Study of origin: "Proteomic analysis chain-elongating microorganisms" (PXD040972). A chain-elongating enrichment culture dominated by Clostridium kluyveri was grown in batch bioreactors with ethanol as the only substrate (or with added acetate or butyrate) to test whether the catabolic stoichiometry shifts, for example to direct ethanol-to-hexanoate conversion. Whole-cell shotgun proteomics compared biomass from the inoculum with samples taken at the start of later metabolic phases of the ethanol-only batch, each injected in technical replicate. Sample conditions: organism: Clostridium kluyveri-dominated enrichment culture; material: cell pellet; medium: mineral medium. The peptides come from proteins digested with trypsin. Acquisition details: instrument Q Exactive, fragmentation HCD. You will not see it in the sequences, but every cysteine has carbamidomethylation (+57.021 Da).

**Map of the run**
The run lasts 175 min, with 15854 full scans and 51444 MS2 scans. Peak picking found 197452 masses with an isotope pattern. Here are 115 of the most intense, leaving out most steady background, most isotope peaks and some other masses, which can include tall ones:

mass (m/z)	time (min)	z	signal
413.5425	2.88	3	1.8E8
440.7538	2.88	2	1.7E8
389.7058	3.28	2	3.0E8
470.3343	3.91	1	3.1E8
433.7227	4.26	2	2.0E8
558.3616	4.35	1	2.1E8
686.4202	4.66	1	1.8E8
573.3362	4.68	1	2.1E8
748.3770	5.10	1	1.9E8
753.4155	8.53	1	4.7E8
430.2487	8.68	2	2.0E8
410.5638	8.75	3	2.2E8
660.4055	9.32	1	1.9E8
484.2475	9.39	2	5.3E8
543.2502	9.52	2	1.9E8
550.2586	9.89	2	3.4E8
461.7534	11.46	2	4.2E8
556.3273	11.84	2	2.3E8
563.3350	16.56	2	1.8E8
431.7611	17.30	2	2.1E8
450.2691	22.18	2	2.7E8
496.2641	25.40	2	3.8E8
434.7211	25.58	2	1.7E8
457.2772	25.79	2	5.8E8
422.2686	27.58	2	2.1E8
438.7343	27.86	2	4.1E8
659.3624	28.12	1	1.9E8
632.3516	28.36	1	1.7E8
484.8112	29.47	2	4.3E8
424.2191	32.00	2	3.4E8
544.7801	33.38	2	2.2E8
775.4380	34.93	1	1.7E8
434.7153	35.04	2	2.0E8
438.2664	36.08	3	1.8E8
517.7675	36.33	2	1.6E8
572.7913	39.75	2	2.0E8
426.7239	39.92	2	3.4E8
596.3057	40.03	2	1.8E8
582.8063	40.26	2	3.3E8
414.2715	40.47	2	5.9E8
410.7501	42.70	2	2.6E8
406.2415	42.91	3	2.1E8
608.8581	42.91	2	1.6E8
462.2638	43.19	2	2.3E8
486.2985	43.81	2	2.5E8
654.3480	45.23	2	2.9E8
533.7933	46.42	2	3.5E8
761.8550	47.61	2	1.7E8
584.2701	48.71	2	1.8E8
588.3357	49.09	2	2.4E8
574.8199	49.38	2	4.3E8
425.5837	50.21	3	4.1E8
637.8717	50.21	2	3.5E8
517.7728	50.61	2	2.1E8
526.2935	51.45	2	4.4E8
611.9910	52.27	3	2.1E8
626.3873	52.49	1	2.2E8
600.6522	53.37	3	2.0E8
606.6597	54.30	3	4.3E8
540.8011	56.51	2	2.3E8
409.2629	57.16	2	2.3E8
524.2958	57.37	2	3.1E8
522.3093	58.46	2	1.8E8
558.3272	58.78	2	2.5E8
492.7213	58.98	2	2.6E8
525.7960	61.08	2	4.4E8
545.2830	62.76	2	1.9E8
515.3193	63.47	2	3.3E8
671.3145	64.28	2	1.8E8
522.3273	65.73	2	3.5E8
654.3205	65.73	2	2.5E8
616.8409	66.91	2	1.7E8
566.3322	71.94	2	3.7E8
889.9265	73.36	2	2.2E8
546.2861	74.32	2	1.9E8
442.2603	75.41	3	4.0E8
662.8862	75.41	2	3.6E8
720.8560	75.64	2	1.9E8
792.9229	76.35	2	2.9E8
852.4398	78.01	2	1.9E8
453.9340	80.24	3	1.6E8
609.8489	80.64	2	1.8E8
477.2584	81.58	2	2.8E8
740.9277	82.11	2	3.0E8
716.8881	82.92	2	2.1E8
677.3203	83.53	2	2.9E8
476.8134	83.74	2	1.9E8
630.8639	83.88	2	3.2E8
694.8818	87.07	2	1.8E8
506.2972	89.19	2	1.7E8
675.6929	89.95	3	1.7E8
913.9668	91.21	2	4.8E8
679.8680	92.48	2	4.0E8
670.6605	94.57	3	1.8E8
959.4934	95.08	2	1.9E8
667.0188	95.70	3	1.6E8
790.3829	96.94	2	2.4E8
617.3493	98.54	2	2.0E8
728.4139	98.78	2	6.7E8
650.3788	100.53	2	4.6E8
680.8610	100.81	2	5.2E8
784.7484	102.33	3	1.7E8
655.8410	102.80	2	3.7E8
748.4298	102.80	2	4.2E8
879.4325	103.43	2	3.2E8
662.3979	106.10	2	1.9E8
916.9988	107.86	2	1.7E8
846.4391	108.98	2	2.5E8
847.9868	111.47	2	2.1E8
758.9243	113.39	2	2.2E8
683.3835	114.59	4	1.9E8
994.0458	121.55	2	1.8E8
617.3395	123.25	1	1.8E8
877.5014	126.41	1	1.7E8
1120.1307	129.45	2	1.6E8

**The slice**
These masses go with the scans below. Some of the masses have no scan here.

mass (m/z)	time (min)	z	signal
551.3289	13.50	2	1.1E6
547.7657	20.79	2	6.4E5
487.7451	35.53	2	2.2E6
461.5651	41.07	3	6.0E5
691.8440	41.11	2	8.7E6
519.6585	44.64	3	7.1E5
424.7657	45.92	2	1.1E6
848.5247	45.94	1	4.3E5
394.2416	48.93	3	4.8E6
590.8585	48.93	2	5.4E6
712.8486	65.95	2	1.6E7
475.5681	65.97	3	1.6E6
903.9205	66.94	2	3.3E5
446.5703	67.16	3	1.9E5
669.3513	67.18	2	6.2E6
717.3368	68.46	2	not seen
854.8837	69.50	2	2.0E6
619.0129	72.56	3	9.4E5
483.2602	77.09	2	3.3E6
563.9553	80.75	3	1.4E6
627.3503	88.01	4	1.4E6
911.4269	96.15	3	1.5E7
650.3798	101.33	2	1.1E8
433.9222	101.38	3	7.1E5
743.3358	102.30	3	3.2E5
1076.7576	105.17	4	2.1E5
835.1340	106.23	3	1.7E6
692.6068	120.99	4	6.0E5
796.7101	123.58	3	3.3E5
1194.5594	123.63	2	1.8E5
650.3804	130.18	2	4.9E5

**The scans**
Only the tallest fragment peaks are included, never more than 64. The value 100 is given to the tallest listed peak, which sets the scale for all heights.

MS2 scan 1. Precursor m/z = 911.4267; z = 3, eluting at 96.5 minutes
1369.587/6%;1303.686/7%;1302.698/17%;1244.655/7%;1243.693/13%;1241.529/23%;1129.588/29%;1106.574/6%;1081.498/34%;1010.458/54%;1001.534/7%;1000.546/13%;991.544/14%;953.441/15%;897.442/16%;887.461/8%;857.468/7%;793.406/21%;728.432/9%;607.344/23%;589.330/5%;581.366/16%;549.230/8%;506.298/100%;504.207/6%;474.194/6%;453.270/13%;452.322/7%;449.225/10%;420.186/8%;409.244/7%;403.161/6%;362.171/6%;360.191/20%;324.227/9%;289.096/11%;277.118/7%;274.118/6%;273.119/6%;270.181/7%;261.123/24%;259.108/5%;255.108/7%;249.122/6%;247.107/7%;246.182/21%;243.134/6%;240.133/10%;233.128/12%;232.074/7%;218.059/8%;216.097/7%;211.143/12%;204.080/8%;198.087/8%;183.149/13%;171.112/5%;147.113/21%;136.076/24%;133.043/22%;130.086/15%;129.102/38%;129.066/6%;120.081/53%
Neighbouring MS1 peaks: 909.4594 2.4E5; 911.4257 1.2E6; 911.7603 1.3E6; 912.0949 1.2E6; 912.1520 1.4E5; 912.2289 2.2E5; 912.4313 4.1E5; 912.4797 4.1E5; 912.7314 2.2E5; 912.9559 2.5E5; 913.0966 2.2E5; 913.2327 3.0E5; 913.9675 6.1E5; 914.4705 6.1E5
Putative peptide: GSQFEKPLLEFSGACAGCGETPYVK [confident, 99%]
Fragment matches: 120.08 imm(F) | 129.07 internal-GA | 129.10 y1-H2O | 130.09 y1-NH3 | 133.04 imm(C(cam)) | 136.08 imm(Y) | 147.11 y1 | 183.15 internal-PL-CO | 198.09 internal-SQ-H2O | 204.08 internal-AC-CO | 211.14 internal-PL | 216.10 internal-SQ | 218.06 internal-GC | 232.07 internal-AC | 233.13 internal-PY-CO | 243.13 internal-LE | 246.18 y2 | 249.12 internal-FE-CO | 255.11 b3-H2O | 259.11 internal-FE-H2O | 261.12 internal-PY | 273.12 b3 | 277.12 internal-FE | 289.10 internal-GAC | 324.23 internal-PLL | 360.19 internal-PYV | 362.17 internal-TPY | 403.16 b4-NH3 | 409.24 y3 | 420.19 b4 | 452.32 internal-KPLL | 453.27 internal-PLLE | 506.30 y4 | 549.23 b5 | 589.33 y5-H2O | 607.34 y5 | 793.41 y7 | 887.46 b8 | 953.44 y8 | 1000.55 b9 | 1010.46 y9 | 1081.50 y10 | 1129.59 b10 | 1241.53 y11 | 1369.59 y13

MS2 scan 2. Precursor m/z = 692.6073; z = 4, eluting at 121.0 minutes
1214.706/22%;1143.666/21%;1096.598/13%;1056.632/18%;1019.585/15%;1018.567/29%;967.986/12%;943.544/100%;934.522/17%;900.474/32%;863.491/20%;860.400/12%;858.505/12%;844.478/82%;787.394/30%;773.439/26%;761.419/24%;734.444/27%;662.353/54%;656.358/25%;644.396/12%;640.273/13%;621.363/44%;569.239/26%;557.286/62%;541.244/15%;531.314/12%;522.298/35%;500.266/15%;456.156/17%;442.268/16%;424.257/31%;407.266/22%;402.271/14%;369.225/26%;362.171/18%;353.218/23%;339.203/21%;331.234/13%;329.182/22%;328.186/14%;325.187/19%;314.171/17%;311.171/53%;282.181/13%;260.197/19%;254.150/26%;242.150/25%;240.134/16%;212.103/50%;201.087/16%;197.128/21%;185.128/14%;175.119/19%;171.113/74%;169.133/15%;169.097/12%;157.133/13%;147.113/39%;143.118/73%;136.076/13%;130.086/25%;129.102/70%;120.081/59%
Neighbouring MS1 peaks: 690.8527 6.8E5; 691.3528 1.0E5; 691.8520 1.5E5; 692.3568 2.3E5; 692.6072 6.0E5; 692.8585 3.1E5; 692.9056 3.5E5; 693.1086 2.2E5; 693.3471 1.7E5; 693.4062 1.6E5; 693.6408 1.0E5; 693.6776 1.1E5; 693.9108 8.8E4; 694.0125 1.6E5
Putative peptide: KVTFADVAGADEEKEELAEIVDFLK picked at isotope +1 [confident, 99%]
Fragment matches: 120.08 imm(F) | 129.10 y1-H2O | 130.09 y1-NH3 | 147.11 y1 | 260.20 y2 | 314.17 internal-ELA | 328.19 internal-IVD | 362.17 internal-VDF | 407.27 y3 | 522.30 y4 | 621.36 y5 | 662.35 b6 | 734.44 y6 | 761.42 b7 | 787.39 b22(3+) | 860.40 b16(2+) | 863.49 y7 | 934.52 y8 | 967.99 y17(2+)

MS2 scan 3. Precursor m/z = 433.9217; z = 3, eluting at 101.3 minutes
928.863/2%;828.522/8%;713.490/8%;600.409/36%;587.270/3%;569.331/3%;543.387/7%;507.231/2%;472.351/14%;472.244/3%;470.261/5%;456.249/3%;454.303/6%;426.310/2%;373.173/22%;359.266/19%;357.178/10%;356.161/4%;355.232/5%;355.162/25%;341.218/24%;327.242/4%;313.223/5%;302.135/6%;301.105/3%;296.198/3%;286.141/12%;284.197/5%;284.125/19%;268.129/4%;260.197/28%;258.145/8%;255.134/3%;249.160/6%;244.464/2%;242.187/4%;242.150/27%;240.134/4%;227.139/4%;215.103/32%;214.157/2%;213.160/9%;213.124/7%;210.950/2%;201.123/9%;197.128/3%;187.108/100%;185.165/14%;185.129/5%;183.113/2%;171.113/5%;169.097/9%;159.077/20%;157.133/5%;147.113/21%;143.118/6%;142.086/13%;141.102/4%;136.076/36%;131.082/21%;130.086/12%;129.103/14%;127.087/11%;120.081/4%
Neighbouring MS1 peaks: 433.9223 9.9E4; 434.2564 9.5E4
Putative peptide: DVSAVDLGAIVIK [confident, 99%]
Fragment matches: 129.10 y1-H2O | 130.09 y1-NH3 | 131.08 internal-SA-CO | 143.12 internal-AV-CO | 147.11 y1 | 157.13 internal-AI-CO | 159.08 internal-SA | 171.11 internal-AV | 185.13 internal-AI | 185.17 internal-IV-CO | 187.11 a2 | 213.16 internal-IV | 215.10 b2 | 240.13 internal-VSA-H2O | 242.15 internal-LGA | 242.19 y2-H2O | 258.15 internal-VSA | 260.20 y2 | 284.13 b3-H2O | 284.20 internal-AIV | 286.14 internal-AVD | 302.14 b3 | 341.22 internal-GAIV | 355.16 b4-H2O | 355.23 internal-LGAI | 357.18 internal-DLGA | 359.27 y3 | 373.17 b4 | 472.24 b5 | 472.35 y4 | 543.39 y5 | 587.27 b6 | 600.41 y6 | 713.49 y7 | 828.52 y8

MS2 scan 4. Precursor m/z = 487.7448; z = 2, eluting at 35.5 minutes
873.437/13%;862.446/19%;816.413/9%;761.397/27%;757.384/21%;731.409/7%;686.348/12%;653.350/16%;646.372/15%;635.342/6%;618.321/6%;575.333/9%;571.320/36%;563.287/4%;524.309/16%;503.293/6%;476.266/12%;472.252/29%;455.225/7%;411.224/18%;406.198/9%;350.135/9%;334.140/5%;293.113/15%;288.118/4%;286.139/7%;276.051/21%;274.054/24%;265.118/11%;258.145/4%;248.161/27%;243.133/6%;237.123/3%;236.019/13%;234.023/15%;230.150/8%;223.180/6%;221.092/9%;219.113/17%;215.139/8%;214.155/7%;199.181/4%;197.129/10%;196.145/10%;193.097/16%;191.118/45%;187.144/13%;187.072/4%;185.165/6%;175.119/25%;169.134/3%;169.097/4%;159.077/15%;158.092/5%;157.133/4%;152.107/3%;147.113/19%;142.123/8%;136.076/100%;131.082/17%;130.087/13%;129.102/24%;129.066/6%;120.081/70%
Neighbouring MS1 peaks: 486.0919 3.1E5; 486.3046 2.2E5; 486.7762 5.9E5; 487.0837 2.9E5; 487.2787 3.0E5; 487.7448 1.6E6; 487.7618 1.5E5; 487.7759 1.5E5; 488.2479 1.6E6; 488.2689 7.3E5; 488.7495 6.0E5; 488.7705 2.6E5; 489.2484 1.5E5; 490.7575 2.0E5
Putative peptide: TGYELYTK [confident, 99%]
Fragment matches: 129.10 y1-H2O | 130.09 y1-NH3 | 131.08 a2 | 136.08 imm(Y) | 147.11 y1 | 159.08 b2 | 230.15 y2-H2O | 248.16 y2 | 350.14 internal-GYE | 406.20 internal-YEL | 411.22 y3 | 524.31 y4 | 635.34 y5-H2O | 653.35 y5 | 816.41 y6 | 873.44 y7

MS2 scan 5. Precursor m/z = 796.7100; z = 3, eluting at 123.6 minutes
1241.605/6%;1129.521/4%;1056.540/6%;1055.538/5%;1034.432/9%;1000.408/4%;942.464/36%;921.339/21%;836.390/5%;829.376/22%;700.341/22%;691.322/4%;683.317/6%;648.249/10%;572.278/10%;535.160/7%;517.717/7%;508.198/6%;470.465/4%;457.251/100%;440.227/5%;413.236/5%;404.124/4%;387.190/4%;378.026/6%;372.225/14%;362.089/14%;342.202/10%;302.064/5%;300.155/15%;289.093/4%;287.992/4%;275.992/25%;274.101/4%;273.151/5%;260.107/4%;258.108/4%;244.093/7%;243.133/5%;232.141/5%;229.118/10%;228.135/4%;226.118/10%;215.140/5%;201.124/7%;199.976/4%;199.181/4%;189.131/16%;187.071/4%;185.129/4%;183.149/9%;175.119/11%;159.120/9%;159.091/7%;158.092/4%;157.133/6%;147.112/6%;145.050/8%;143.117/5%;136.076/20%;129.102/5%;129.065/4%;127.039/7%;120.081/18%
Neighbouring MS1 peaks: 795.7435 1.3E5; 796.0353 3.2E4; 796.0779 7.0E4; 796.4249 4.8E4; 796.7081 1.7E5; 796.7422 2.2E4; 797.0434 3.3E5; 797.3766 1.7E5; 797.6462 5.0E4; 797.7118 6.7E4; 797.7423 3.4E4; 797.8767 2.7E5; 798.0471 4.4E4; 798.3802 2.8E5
Putative peptide: MCDQISDAILDAILEQDPQGR [confident, 99%]
Fragment matches: 157.13 internal-AI-CO | 158.09 y1-NH3 | 175.12 y1 | 185.13 internal-AI | 187.07 internal-DA | 201.12 internal-IS | 215.14 internal-LE-CO | 226.12 internal-PQ | 229.12 internal-LD | 232.14 y2 | 243.13 internal-LE | 244.09 internal-DQ | 258.11 internal-EQ | 274.10 internal-SDA | 300.16 internal-DAI | 342.20 internal-ILD | 387.19 internal-ISDA | 404.12 internal-CDQ | 440.23 y4-NH3 | 457.25 y4 | 535.16 b4 | 572.28 y5 | 648.25 b5 | 683.32 y6-NH3 | 700.34 y6 | 829.38 y7 | 921.34 b8 | 942.46 y8 | 1034.43 b9 | 1055.54 y9 | 1056.54 y9+i | 1129.52 b10-H2O | 1241.61 y11

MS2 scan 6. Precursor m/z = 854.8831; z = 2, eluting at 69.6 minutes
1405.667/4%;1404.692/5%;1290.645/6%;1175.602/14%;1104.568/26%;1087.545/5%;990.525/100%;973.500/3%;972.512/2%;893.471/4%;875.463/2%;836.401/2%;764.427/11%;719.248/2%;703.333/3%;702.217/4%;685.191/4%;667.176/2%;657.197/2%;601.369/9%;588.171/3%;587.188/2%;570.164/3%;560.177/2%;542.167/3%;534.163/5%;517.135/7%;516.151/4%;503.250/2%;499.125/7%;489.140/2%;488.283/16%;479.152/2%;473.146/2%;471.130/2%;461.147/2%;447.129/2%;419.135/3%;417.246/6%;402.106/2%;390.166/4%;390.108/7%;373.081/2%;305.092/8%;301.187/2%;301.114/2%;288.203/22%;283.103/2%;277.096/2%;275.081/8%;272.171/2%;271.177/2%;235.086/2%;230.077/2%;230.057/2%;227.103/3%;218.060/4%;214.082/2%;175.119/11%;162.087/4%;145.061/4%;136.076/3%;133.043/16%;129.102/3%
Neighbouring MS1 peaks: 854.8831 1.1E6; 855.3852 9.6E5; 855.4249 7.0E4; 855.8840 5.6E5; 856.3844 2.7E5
Putative peptide: SGCNDANPEYIAELR [confident, 99%]
Fragment matches: 133.04 imm(C(cam)) | 136.08 imm(Y) | 145.06 b2 | 175.12 y1 | 218.06 internal-GC | 227.10 internal-PE | 230.08 internal-ND | 271.18 y2-NH3 | 275.08 internal-CN | 277.10 a3 | 288.20 y2 | 301.11 internal-NDA | 305.09 b3 | 390.11 internal-CND | 390.17 internal-PEY | 402.11 b4-NH3 | 417.25 y3 | 419.14 b4 | 447.13 internal-GCND | 461.15 internal-CNDA | 488.28 y4 | 503.25 internal-PEYI | 516.15 b5-H2O | 517.14 b5-NH3 | 534.16 b5 | 587.19 b6-H2O | 588.17 b6-NH3 | 601.37 y5 | 702.22 b7-NH3 | 703.33 internal-PEYIAE | 719.25 b7 | 764.43 y6 | 875.46 y7-H2O | 893.47 y7 | 972.51 y8-H2O | 973.50 y8-NH3 | 990.53 y8 | 1087.55 y9-NH3 | 1104.57 y9 | 1175.60 y10 | 1290.65 y11 | 1404.69 y12

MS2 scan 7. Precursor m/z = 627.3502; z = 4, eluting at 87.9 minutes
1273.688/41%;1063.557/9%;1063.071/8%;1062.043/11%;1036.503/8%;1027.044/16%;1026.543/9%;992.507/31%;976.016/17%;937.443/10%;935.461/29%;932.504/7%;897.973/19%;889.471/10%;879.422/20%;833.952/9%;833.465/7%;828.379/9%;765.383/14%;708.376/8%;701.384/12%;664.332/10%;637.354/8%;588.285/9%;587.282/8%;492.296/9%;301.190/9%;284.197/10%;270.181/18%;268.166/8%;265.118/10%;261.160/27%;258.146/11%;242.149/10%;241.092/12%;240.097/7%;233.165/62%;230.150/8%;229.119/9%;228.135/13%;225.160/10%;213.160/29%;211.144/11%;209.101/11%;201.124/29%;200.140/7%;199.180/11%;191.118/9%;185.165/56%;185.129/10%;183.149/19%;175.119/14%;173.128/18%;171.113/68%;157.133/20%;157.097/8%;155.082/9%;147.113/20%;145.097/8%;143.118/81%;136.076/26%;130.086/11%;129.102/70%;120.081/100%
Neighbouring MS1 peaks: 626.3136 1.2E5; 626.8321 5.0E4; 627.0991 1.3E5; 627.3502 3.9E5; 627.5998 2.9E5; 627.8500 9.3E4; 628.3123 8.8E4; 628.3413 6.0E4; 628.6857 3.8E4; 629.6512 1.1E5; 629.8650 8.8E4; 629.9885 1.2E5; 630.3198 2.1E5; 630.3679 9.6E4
Putative peptide: AVVLATGVEYTKPLKGEQEFLGR picked at isotope +1 [confident, 99%]
Fragment matches: 120.08 imm(F) | 129.10 internal-GV-CO | 136.08 imm(Y) | 143.12 a2 | 157.10 internal-GV | 157.13 internal-LA-CO | 171.11 b2 | 175.12 y1 | 183.15 internal-PL-CO | 185.13 internal-LA | 185.17 internal-VL-CO | 201.12 internal-VE-CO | 211.14 internal-PL | 213.16 internal-VL | 229.12 internal-VE | 230.15 internal-TK | 233.17 internal-FL-CO | 258.15 internal-TGV | 261.16 internal-FL | 265.12 internal-YT | 270.18 b3 | 284.20 internal-VLA | 492.30 y4 | 637.35 y11(2+) | 708.38 y19(3+) | 833.47 y14(2+) | 889.47 y15-NH3(2+) | 897.97 y15(2+) | 935.46 y8 | 976.02 y17(2+) | 1026.54 y18(2+) | 1027.04 y18(2+)+i | 1063.56 y9 | 1273.69 y11

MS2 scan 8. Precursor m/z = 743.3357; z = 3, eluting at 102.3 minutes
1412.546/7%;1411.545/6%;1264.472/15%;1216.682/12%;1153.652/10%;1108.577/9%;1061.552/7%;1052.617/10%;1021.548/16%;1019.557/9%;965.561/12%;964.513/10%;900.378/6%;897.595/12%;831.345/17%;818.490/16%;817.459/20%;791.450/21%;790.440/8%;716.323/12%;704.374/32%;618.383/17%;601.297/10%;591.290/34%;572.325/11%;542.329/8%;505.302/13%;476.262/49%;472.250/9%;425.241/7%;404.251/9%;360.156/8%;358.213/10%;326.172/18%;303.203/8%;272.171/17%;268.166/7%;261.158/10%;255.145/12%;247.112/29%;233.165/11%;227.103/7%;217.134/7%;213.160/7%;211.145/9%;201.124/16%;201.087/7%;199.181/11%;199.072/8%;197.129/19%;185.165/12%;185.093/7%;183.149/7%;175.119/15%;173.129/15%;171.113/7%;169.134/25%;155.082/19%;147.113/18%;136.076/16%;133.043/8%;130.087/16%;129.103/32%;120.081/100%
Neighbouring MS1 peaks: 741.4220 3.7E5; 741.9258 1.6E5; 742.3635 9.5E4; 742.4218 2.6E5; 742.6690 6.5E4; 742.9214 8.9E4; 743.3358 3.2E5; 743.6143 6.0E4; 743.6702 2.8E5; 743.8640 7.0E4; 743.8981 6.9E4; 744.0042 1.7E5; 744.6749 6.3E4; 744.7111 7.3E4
Putative peptide: DRLSEDDCESGFLLDGFPR [confident, 99%]
Fragment matches: 120.08 imm(F) | 133.04 imm(C(cam)) | 173.13 internal-LS-CO | 175.12 y1 | 201.12 internal-LS | 233.17 internal-FL-CO | 255.15 y2-NH3 | 261.16 internal-FL | 272.17 y2 | 472.25 b4 | 476.26 y4 | 591.29 y5 | 601.30 b5 | 704.37 y6 | 716.32 b6 | 817.46 y7 | 831.35 b7 | 1021.55 y9 | 1108.58 y10 | 1264.47 b11 | 1411.55 b12 | 1412.55 b12+i

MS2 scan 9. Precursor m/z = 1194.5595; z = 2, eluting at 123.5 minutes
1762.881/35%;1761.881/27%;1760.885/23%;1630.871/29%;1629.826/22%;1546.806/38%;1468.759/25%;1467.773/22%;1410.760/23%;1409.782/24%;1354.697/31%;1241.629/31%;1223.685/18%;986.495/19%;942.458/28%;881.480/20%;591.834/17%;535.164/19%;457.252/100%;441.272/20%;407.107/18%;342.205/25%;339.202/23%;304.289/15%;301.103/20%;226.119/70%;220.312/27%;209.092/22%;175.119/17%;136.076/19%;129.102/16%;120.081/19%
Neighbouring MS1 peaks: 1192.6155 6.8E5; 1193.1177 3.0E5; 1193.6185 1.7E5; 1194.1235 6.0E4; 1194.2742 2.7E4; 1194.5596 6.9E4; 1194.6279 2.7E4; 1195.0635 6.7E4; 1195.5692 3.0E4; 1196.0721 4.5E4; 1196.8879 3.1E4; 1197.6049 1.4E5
Same neutral mass as scan 5, in a different charge state and at about the same time. Shared peaks include that scan's b4, y1, y4, y8 and y11.
Putative peptide: MCDQISDAILDAILEQDPQGR [fairly confident, 90%]
Fragment matches: 175.12 y1 | 342.21 internal-ILD | 407.11 b3 | 457.25 y4 | 535.16 b4 | 942.46 y8 | 1241.63 y11 | 1354.70 y12 | 1467.77 y13

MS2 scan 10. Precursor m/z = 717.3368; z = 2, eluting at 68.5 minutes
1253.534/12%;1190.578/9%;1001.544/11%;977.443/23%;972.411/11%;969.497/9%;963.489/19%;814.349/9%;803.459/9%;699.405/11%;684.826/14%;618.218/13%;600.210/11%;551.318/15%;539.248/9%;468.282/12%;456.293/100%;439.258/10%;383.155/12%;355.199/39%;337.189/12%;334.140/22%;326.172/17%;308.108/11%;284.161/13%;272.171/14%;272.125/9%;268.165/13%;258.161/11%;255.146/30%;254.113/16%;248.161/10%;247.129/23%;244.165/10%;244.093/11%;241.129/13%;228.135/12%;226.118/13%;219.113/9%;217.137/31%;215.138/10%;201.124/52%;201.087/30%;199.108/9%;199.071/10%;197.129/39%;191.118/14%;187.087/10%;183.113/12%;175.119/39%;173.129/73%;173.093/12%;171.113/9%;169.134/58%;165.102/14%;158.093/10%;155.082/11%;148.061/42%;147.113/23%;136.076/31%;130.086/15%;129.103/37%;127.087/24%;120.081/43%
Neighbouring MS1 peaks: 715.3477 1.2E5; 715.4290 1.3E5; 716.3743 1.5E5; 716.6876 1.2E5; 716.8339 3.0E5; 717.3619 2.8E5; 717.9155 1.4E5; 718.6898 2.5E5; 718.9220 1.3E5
Putative peptide: EAAEGCPVSAITVE picked at isotope +1 [fairly confident, 90%]
Fragment matches: 148.06 y1 | 173.09 a2 | 201.09 b2 | 247.13 y2 | 254.11 b3-H2O | 272.13 b3 | 383.16 b4-H2O | 600.21 b6-H2O | 618.22 b6 | 814.35 b8 | 972.41 b10

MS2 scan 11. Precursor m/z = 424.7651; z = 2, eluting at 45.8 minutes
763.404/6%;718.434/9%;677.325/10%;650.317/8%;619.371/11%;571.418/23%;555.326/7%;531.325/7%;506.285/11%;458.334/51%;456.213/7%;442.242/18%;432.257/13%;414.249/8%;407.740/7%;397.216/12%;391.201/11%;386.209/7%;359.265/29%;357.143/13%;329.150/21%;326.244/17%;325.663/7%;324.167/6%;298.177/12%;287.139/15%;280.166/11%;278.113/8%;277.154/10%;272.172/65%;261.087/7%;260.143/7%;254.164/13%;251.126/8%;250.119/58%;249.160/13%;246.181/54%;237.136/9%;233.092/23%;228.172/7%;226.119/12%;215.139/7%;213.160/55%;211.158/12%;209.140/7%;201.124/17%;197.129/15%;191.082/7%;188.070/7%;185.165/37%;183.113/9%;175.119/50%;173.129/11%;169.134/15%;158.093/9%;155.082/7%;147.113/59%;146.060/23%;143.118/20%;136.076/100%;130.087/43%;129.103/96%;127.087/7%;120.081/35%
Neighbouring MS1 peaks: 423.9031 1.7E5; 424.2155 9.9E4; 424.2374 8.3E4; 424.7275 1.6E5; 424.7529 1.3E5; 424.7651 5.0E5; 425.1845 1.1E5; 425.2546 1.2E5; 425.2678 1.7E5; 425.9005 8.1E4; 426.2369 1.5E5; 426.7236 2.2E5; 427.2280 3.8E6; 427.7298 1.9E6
Putative peptide: NYIVIVK [confident, 98%]
Fragment matches: 129.10 y1-H2O | 130.09 y1-NH3 | 136.08 imm(Y) | 147.11 y1 | 228.17 y2-H2O | 246.18 y2 | 250.12 a2 | 261.09 b2-NH3 | 278.11 b2 | 326.24 internal-IVI | 359.27 y3 | 391.20 b3 | 458.33 y4 | 571.42 y5

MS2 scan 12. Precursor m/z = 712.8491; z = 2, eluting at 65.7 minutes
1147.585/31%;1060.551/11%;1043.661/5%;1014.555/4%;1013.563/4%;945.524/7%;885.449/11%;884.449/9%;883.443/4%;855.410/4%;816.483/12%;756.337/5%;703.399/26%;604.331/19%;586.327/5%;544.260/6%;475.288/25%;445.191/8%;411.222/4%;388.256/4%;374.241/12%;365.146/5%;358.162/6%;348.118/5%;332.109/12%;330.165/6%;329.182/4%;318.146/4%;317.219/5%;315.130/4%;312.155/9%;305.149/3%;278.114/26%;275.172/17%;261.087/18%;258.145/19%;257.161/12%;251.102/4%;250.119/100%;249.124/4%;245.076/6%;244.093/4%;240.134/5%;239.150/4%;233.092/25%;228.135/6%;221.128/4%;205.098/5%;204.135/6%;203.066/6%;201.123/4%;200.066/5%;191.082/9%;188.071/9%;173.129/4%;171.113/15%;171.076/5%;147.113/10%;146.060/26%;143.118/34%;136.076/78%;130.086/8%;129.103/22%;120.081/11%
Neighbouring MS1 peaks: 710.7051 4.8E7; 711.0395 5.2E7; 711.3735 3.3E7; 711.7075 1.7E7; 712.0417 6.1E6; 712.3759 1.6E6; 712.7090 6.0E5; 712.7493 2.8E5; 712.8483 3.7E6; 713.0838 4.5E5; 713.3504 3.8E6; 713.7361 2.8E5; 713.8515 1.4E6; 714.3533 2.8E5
Putative peptide: NYSDEIVETVQK [confident, 99%]
Fragment matches: 129.10 y1-H2O | 130.09 y1-NH3 | 136.08 imm(Y) | 147.11 y1 | 173.13 internal-TV-CO | 201.12 internal-TV | 203.07 internal-SD | 228.14 internal-VQ | 233.09 internal-YS-H2O | 245.08 internal-DE | 250.12 a2 | 251.10 internal-YS | 257.16 y2-H2O | 258.15 y2-NH3 | 261.09 b2-NH3 | 275.17 y2 | 278.11 b2 | 312.16 internal-VET-H2O | 329.18 internal-TVQ | 330.17 internal-VET | 332.11 internal-SDE | 348.12 b3-NH3 | 358.16 internal-DEI | 365.15 b3 | 374.24 y3 | 445.19 internal-SDEI | 475.29 y4 | 604.33 y5 | 703.40 y6 | 816.48 y7 | 945.52 y8 | 1060.55 y9 | 1147.59 y10

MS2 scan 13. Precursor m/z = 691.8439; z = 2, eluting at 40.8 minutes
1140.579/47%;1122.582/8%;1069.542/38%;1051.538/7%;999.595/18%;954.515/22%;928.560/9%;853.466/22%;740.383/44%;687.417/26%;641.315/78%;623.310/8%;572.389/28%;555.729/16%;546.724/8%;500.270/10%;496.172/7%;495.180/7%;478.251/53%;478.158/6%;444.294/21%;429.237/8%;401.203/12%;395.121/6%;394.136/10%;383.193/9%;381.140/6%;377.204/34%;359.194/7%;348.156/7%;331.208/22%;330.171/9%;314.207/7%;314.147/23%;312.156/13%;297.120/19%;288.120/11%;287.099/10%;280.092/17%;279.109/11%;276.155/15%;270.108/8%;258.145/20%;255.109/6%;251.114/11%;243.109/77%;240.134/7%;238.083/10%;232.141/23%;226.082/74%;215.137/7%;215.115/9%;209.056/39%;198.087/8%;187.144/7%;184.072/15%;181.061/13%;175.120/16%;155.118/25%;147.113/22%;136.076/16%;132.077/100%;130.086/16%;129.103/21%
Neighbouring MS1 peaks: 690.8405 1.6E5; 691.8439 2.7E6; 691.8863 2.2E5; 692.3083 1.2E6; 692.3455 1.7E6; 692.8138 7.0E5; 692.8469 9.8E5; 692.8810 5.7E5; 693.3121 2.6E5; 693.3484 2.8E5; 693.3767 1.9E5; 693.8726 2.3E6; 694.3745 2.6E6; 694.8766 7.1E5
Putative peptide: NQADTLVYTTEK [confident, 99%]
Fragment matches: 129.10 y1-H2O | 130.09 y1-NH3 | 136.08 imm(Y) | 147.11 y1 | 215.12 a2 | 226.08 b2-NH3 | 243.11 b2 | 258.15 y2-H2O | 270.11 internal-ADT-H2O | 276.16 y2 | 288.12 internal-ADT | 297.12 b3-NH3 | 314.15 b3 | 314.21 internal-TLV | 359.19 y3-H2O | 377.20 y3 | 401.20 internal-ADTL | 429.24 internal-DTLV | 478.25 y4 | 623.31 y5-H2O | 641.32 y5 | 740.38 y6 | 853.47 y7 | 954.52 y8 | 1051.54 y9-H2O | 1069.54 y9 | 1140.58 y10

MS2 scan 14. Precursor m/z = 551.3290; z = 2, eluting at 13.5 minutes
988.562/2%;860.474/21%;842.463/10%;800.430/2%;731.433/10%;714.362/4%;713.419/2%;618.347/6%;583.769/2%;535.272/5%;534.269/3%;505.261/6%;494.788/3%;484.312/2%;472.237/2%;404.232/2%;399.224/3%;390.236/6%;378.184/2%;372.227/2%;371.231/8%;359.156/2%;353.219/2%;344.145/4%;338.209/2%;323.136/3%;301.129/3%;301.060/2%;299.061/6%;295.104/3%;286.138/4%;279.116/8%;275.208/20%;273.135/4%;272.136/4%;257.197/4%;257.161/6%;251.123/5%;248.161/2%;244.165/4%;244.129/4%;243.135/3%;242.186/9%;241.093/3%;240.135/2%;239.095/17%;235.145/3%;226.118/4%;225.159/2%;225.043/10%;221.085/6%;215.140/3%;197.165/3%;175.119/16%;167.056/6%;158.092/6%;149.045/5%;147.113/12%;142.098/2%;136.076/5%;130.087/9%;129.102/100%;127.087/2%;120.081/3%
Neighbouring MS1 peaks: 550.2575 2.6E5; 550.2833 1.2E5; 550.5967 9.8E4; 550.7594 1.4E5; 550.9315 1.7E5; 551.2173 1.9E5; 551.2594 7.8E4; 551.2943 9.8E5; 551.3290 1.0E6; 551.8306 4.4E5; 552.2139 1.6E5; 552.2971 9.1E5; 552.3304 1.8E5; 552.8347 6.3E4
Putative peptide: LKELLDDKK [confident, 99%]
Fragment matches: 129.10 y1-H2O | 130.09 y1-NH3 | 147.11 y1 | 225.16 b2-NH3 | 242.19 b2 | 244.13 y4-H2O(2+) | 257.20 y2-H2O | 275.21 y2 | 344.15 internal-LDD | 353.22 b3-H2O | 359.16 internal-DDK | 371.23 b3 | 372.23 y3-H2O | 390.24 y3 | 472.24 internal-LDDK | 484.31 b4 | 494.79 y8(2+) | 505.26 y4 | 618.35 y5 | 713.42 y6-H2O | 731.43 y6 | 842.46 y7-H2O | 860.47 y7 | 988.56 y8

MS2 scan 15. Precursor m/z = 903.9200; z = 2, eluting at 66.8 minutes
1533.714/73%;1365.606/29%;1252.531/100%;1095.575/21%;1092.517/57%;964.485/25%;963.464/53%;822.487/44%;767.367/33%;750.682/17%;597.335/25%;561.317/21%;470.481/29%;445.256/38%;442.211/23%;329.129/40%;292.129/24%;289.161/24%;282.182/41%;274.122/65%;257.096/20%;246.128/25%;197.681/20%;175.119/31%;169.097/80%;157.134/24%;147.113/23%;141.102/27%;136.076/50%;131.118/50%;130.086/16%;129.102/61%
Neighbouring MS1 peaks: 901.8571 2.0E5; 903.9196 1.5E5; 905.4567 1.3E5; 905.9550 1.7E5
Putative peptide: ICPALCEGSCTLGVNR [confident, 99%]
Fragment matches: 141.10 internal-PA-CO | 169.10 internal-PA | 175.12 y1 | 246.13 a2 | 274.12 b2 | 282.18 internal-PAL | 289.16 y2 | 329.13 internal-CPA | 442.21 b4 | 445.26 y4 | 767.37 y14(2+) | 963.46 y9 | 1092.52 y10 | 1252.53 y11 | 1365.61 y12 | 1533.71 y14

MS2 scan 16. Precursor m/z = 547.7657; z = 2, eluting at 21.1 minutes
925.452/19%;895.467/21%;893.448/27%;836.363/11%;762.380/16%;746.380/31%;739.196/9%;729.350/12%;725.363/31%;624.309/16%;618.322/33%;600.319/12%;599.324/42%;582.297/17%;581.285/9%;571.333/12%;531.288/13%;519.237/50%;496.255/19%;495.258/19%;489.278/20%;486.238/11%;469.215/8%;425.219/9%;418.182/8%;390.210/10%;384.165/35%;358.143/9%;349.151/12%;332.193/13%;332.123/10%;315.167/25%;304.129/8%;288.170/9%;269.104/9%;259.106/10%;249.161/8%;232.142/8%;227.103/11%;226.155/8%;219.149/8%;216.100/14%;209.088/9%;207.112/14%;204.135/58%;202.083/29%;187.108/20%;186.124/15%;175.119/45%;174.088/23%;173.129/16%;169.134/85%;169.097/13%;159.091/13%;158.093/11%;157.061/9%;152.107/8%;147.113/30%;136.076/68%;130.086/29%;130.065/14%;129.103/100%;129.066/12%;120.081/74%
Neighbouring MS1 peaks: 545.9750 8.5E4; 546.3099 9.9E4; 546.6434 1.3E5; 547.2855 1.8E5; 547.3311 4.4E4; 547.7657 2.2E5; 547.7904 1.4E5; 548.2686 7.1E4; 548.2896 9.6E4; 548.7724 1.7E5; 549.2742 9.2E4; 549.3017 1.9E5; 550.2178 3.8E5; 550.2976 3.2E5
Putative peptide: NSFQEVNTR [confident, 99%]
Fragment matches: 120.08 imm(F) | 158.09 y1-NH3 | 174.09 a2 | 175.12 y1 | 202.08 b2 | 315.17 internal-VNT | 332.12 b3-NH3 | 349.15 b3 | 390.21 y3 | 489.28 y4 | 618.32 y5 | 729.35 y6-NH3 | 746.38 y6 | 893.45 y7

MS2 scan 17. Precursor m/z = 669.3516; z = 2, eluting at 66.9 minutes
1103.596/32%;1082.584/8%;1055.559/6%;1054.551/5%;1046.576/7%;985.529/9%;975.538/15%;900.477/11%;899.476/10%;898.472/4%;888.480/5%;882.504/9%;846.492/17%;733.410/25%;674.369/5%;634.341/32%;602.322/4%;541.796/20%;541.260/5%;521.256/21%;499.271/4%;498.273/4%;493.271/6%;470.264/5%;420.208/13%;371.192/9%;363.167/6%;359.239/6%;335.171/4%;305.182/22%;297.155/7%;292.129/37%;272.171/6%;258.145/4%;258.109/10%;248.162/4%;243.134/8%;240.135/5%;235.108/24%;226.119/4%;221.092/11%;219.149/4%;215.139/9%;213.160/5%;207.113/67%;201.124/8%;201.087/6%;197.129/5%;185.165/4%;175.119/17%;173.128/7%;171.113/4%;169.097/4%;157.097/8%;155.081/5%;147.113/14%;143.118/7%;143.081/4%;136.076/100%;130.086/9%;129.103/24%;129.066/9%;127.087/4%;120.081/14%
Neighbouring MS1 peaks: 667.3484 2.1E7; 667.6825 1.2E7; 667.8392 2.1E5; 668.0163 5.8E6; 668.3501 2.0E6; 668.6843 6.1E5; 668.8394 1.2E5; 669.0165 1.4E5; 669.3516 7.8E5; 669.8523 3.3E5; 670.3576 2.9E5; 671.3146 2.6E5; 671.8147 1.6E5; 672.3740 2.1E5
Putative peptide: AYGAELVLTDGTK [confident, 99%]
Fragment matches: 129.07 internal-GA | 129.10 y1-H2O | 130.09 y1-NH3 | 136.08 imm(Y) | 147.11 y1 | 185.17 internal-LV-CO | 197.13 internal-LT-H2O | 201.09 internal-AE | 207.11 a2 | 213.16 internal-LV | 215.14 internal-LT | 221.09 internal-YG | 235.11 b2 | 243.13 internal-EL | 248.16 y2 | 258.11 internal-GAE | 292.13 b3 | 305.18 y3 | 335.17 a4 | 363.17 b4 | 371.19 internal-GAEL | 420.21 y4 | 521.26 y5 | 634.34 y6 | 733.41 y7 | 846.49 y8 | 900.48 b9-H2O | 975.54 y9 | 1046.58 y10 | 1103.60 y11

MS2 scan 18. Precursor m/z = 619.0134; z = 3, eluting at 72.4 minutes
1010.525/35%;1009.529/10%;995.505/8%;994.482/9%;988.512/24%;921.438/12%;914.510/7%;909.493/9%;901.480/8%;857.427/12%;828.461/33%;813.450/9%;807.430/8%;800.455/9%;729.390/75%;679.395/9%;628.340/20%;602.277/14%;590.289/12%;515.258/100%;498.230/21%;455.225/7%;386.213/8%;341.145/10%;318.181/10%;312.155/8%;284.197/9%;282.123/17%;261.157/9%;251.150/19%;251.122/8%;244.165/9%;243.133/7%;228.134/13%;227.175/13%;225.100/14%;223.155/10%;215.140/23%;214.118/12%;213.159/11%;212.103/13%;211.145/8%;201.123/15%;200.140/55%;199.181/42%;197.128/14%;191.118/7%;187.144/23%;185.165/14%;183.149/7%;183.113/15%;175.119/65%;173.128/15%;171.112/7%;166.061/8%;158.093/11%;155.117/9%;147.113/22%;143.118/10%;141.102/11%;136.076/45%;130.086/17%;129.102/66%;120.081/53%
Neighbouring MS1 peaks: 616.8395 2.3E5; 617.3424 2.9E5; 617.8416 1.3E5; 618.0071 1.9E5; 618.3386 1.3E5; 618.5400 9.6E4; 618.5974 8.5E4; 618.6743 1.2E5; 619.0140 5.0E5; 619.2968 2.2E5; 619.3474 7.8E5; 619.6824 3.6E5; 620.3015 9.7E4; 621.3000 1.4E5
Putative peptide: NLKDKVDTLVTIPNER [confident, 99%]
Fragment matches: 158.09 y1-NH3 | 175.12 y1 | 200.14 a2 | 228.13 b2 | 341.15 internal-PNE | 498.23 y4-NH3 | 515.26 y4 | 628.34 y5 | 729.39 y6 | 813.45 b7 | 828.46 y7

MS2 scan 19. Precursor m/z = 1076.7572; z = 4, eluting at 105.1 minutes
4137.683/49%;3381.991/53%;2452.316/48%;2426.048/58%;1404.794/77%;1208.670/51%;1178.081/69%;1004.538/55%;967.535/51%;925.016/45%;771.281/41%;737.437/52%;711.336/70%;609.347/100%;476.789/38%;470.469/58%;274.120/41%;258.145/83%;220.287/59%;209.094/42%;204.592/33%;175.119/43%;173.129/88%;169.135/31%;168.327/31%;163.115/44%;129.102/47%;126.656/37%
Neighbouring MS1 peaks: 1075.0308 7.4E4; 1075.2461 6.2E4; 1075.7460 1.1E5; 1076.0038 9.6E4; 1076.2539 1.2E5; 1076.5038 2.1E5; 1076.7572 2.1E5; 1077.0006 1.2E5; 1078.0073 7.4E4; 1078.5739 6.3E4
Putative peptide: TVGIENNPCFDNSNCLLCGQCVIACPVGALTEKPHISR picked at isotope +3 [doubtful, 35%] / TVGIEN(+0.98)NPCFDNSNCLLCGQCVIACPVGALTEKPHISR picked at isotope +2 [doubtful, 5%] / TVGIENN(+0.98)PCFDNSNCLLCGQCVIACPVGALTEKPHISR picked at isotope +2 [doubtful, 5%] / TVGIENNPCFDNSN(+0.98)CLLCGQCVIACPVGALTEKPHISR picked at isotope +2 [doubtful, 5%]
Fragment matches, assuming the first: 173.13 a2 | 175.12 y1 | 258.15 b3 | 274.12 internal-CL | 609.35 y5 | 711.34 b7-NH3 | 737.44 y6 | 967.54 y8 | 1004.54 y18(2+) | 1208.67 y11 | 1404.79 y13

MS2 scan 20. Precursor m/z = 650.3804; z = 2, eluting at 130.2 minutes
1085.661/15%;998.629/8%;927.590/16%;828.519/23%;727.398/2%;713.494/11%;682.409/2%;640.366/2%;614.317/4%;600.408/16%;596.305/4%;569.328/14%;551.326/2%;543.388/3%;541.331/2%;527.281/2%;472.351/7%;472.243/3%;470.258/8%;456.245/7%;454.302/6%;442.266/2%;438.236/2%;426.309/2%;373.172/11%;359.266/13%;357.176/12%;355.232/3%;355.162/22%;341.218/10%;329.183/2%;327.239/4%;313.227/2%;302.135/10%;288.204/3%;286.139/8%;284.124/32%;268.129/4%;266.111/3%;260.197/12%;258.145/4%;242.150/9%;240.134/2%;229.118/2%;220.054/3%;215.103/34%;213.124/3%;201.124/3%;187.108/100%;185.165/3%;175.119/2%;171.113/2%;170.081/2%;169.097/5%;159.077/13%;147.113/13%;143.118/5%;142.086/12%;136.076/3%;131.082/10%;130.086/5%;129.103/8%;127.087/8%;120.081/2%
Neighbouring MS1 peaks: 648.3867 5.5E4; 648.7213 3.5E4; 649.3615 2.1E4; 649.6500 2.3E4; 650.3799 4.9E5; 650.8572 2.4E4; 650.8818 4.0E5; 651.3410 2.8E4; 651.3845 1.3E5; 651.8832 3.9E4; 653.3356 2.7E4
Same neutral mass as scan 3, in a different charge state, but 29 min later. Shared peaks include that scan's y1, y2, y3, y4, y5, y6, y7 and y8.
Putative peptide: DVSAVDLGAIVIK [confident, 99%]
Fragment matches: 129.10 y1-H2O | 130.09 y1-NH3 | 131.08 internal-SA-CO | 143.12 internal-AV-CO | 147.11 y1 | 159.08 internal-SA | 171.11 internal-AV | 187.11 a2 | 201.12 internal-DL-CO | 215.10 b2 | 229.12 internal-DL | 240.13 internal-VSA-H2O | 242.15 internal-LGA | 258.15 internal-VSA | 260.20 y2 | 284.12 b3-H2O | 286.14 internal-AVD | 302.14 b3 | 341.22 internal-GAIV | 355.16 b4-H2O | 355.23 internal-LGAI | 357.18 internal-DLGA | 359.27 y3 | 373.17 b4 | 472.24 b5 | 472.35 y4 | 543.39 y5 | 600.41 y6 | 713.49 y7 | 828.52 y8 | 927.59 y9 | 998.63 y10 | 1085.66 y11

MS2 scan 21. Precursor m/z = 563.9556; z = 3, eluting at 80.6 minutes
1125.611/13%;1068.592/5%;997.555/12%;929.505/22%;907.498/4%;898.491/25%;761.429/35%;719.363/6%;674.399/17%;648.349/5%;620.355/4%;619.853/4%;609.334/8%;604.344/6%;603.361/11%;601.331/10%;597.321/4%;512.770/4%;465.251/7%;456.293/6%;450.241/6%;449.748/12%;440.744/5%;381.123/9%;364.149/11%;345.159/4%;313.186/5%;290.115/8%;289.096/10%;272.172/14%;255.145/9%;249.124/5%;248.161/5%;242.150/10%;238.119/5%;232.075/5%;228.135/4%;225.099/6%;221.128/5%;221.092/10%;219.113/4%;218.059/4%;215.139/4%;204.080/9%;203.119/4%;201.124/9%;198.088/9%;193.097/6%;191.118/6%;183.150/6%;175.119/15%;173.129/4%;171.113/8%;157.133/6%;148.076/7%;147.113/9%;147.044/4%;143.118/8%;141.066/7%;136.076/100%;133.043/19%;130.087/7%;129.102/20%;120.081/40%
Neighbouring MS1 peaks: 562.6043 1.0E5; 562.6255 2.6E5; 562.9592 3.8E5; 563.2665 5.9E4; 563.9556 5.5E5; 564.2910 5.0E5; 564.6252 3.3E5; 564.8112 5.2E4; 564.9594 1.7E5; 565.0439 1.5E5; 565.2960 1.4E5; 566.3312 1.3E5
Putative peptide: YGCALGAVHSAFAIPR [confident, 99%]
Fragment matches: 120.08 imm(F) | 133.04 imm(C(cam)) | 136.08 imm(Y) | 143.12 internal-LG-CO | 171.11 internal-LG | 175.12 y1 | 191.12 internal-AF-CO | 193.10 a2 | 204.08 internal-CA-CO | 218.06 internal-GC | 219.11 internal-AF | 221.09 b2 | 225.10 internal-HS | 228.14 internal-GAV | 232.08 internal-CA | 242.15 internal-ALG | 255.15 y2-NH3 | 272.17 y2 | 289.10 internal-GCA | 313.19 internal-ALGA | 345.16 internal-CAL | 381.12 b3 | 440.74 y8-H2O(2+) | 449.75 y8(2+) | 456.29 y4 | 603.36 y5 | 619.85 y12(2+) | 620.36 y12(2+)+i | 674.40 y6 | 761.43 y7 | 898.49 y8 | 997.56 y9 | 1068.59 y10 | 1125.61 y11

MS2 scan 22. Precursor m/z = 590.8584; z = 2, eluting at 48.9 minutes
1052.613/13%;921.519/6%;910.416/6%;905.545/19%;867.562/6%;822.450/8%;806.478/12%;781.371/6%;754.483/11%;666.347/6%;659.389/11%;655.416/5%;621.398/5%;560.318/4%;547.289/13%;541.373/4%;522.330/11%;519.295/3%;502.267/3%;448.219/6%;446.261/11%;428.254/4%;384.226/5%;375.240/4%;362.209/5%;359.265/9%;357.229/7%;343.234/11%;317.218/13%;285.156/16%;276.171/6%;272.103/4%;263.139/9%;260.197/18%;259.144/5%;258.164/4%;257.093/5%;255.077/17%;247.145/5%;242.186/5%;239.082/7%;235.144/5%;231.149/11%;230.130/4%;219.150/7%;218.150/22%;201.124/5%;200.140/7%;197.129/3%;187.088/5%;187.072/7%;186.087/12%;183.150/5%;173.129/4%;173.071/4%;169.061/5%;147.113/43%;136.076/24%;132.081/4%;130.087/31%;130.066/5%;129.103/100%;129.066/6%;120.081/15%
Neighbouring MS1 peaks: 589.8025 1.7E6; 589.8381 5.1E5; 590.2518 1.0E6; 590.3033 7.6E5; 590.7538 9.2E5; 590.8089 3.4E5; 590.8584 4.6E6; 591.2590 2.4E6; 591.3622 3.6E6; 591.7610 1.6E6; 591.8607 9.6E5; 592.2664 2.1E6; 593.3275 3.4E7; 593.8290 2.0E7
Putative peptide: KFVGQVYVLK [confident, 99%]
Fragment matches: 120.08 imm(F) | 129.10 y1-H2O | 130.09 y1-NH3 | 136.08 imm(Y) | 147.11 y1 | 242.19 y2-H2O | 259.14 b2-NH3 | 260.20 y2 | 276.17 b2 | 285.16 internal-VGQ | 357.23 b3-H2O | 359.27 y3 | 362.21 internal-VYV | 375.24 b3 | 384.23 internal-VGQV | 448.22 internal-GQVY | 522.33 y4 | 560.32 b5 | 621.40 y5 | 659.39 b6 | 806.48 y7 | 822.45 b7 | 905.55 y8 | 921.52 b8 | 1052.61 y9

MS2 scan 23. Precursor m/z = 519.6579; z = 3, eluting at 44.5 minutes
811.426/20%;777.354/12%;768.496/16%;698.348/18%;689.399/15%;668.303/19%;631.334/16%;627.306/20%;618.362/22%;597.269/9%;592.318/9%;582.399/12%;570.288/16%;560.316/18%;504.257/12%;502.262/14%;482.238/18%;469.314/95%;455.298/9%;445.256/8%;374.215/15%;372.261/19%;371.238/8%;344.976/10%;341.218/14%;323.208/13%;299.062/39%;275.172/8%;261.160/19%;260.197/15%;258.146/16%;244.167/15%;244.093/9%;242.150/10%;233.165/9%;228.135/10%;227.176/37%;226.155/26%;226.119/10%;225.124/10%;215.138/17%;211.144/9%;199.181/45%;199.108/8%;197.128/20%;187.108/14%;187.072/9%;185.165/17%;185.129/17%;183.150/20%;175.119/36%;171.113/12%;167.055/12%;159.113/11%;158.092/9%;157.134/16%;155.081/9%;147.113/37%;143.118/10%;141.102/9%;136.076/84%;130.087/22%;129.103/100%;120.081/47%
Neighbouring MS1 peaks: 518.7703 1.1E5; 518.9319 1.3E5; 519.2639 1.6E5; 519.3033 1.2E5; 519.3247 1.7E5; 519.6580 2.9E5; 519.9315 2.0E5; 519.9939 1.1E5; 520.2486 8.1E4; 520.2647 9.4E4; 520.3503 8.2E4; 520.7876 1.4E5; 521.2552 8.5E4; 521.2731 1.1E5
Putative peptide: KVINYAVSVIPPKK picked at isotope +1 [confident, 99%]
Fragment matches: 129.10 y1-H2O | 130.09 y1-NH3 | 136.08 imm(Y) | 147.11 y1 | 211.14 b2-NH3 | 258.15 internal-AVS | 323.21 internal-PPK | 372.26 y3 | 455.30 b4 | 469.31 y4 | 582.40 y5 | 618.36 b5 | 689.40 b6 | 768.50 y7

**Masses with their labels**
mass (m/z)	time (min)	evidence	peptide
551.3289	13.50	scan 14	LKELLDDKK
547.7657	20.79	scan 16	NSFQEVNTR
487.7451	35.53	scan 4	TGYELYTK
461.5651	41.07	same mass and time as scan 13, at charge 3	NQADTLVYTTEK
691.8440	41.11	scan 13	NQADTLVYTTEK
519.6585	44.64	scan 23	KVINYAVSVIPPKK picked at isotope +1
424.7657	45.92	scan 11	NYIVIVK
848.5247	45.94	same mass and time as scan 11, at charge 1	NYIVIVK
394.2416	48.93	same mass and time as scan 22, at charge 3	KFVGQVYVLK
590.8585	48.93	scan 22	KFVGQVYVLK
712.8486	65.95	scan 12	NYSDEIVETVQK
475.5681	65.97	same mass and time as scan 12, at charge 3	NYSDEIVETVQK
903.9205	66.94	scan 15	ICPALCEGSCTLGVNR
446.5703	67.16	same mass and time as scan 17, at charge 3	AYGAELVLTDGTK
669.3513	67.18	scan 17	AYGAELVLTDGTK
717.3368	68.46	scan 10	EAAEGCPVSAITVE picked at isotope +1
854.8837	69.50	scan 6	SGCNDANPEYIAELR
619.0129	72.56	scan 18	NLKDKVDTLVTIPNER
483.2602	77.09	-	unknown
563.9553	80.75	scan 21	YGCALGAVHSAFAIPR
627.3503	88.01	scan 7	AVVLATGVEYTKPLKGEQEFLGR picked at isotope +1
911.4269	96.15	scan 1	GSQFEKPLLEFSGACAGCGETPYVK
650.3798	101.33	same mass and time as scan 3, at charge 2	DVSAVDLGAIVIK
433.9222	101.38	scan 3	DVSAVDLGAIVIK
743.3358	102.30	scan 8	DRLSEDDCESGFLLDGFPR
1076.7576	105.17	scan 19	TVGIENNPCFDNSNCLLCGQCVIACPVGALTEKPHISR picked at isotope +3 (only a guess)
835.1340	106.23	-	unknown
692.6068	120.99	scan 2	KVTFADVAGADEEKEELAEIVDFLK picked at isotope +1
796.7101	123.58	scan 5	MCDQISDAILDAILEQDPQGR
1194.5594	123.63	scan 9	MCDQISDAILDAILEQDPQGR
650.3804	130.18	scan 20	DVSAVDLGAIVIK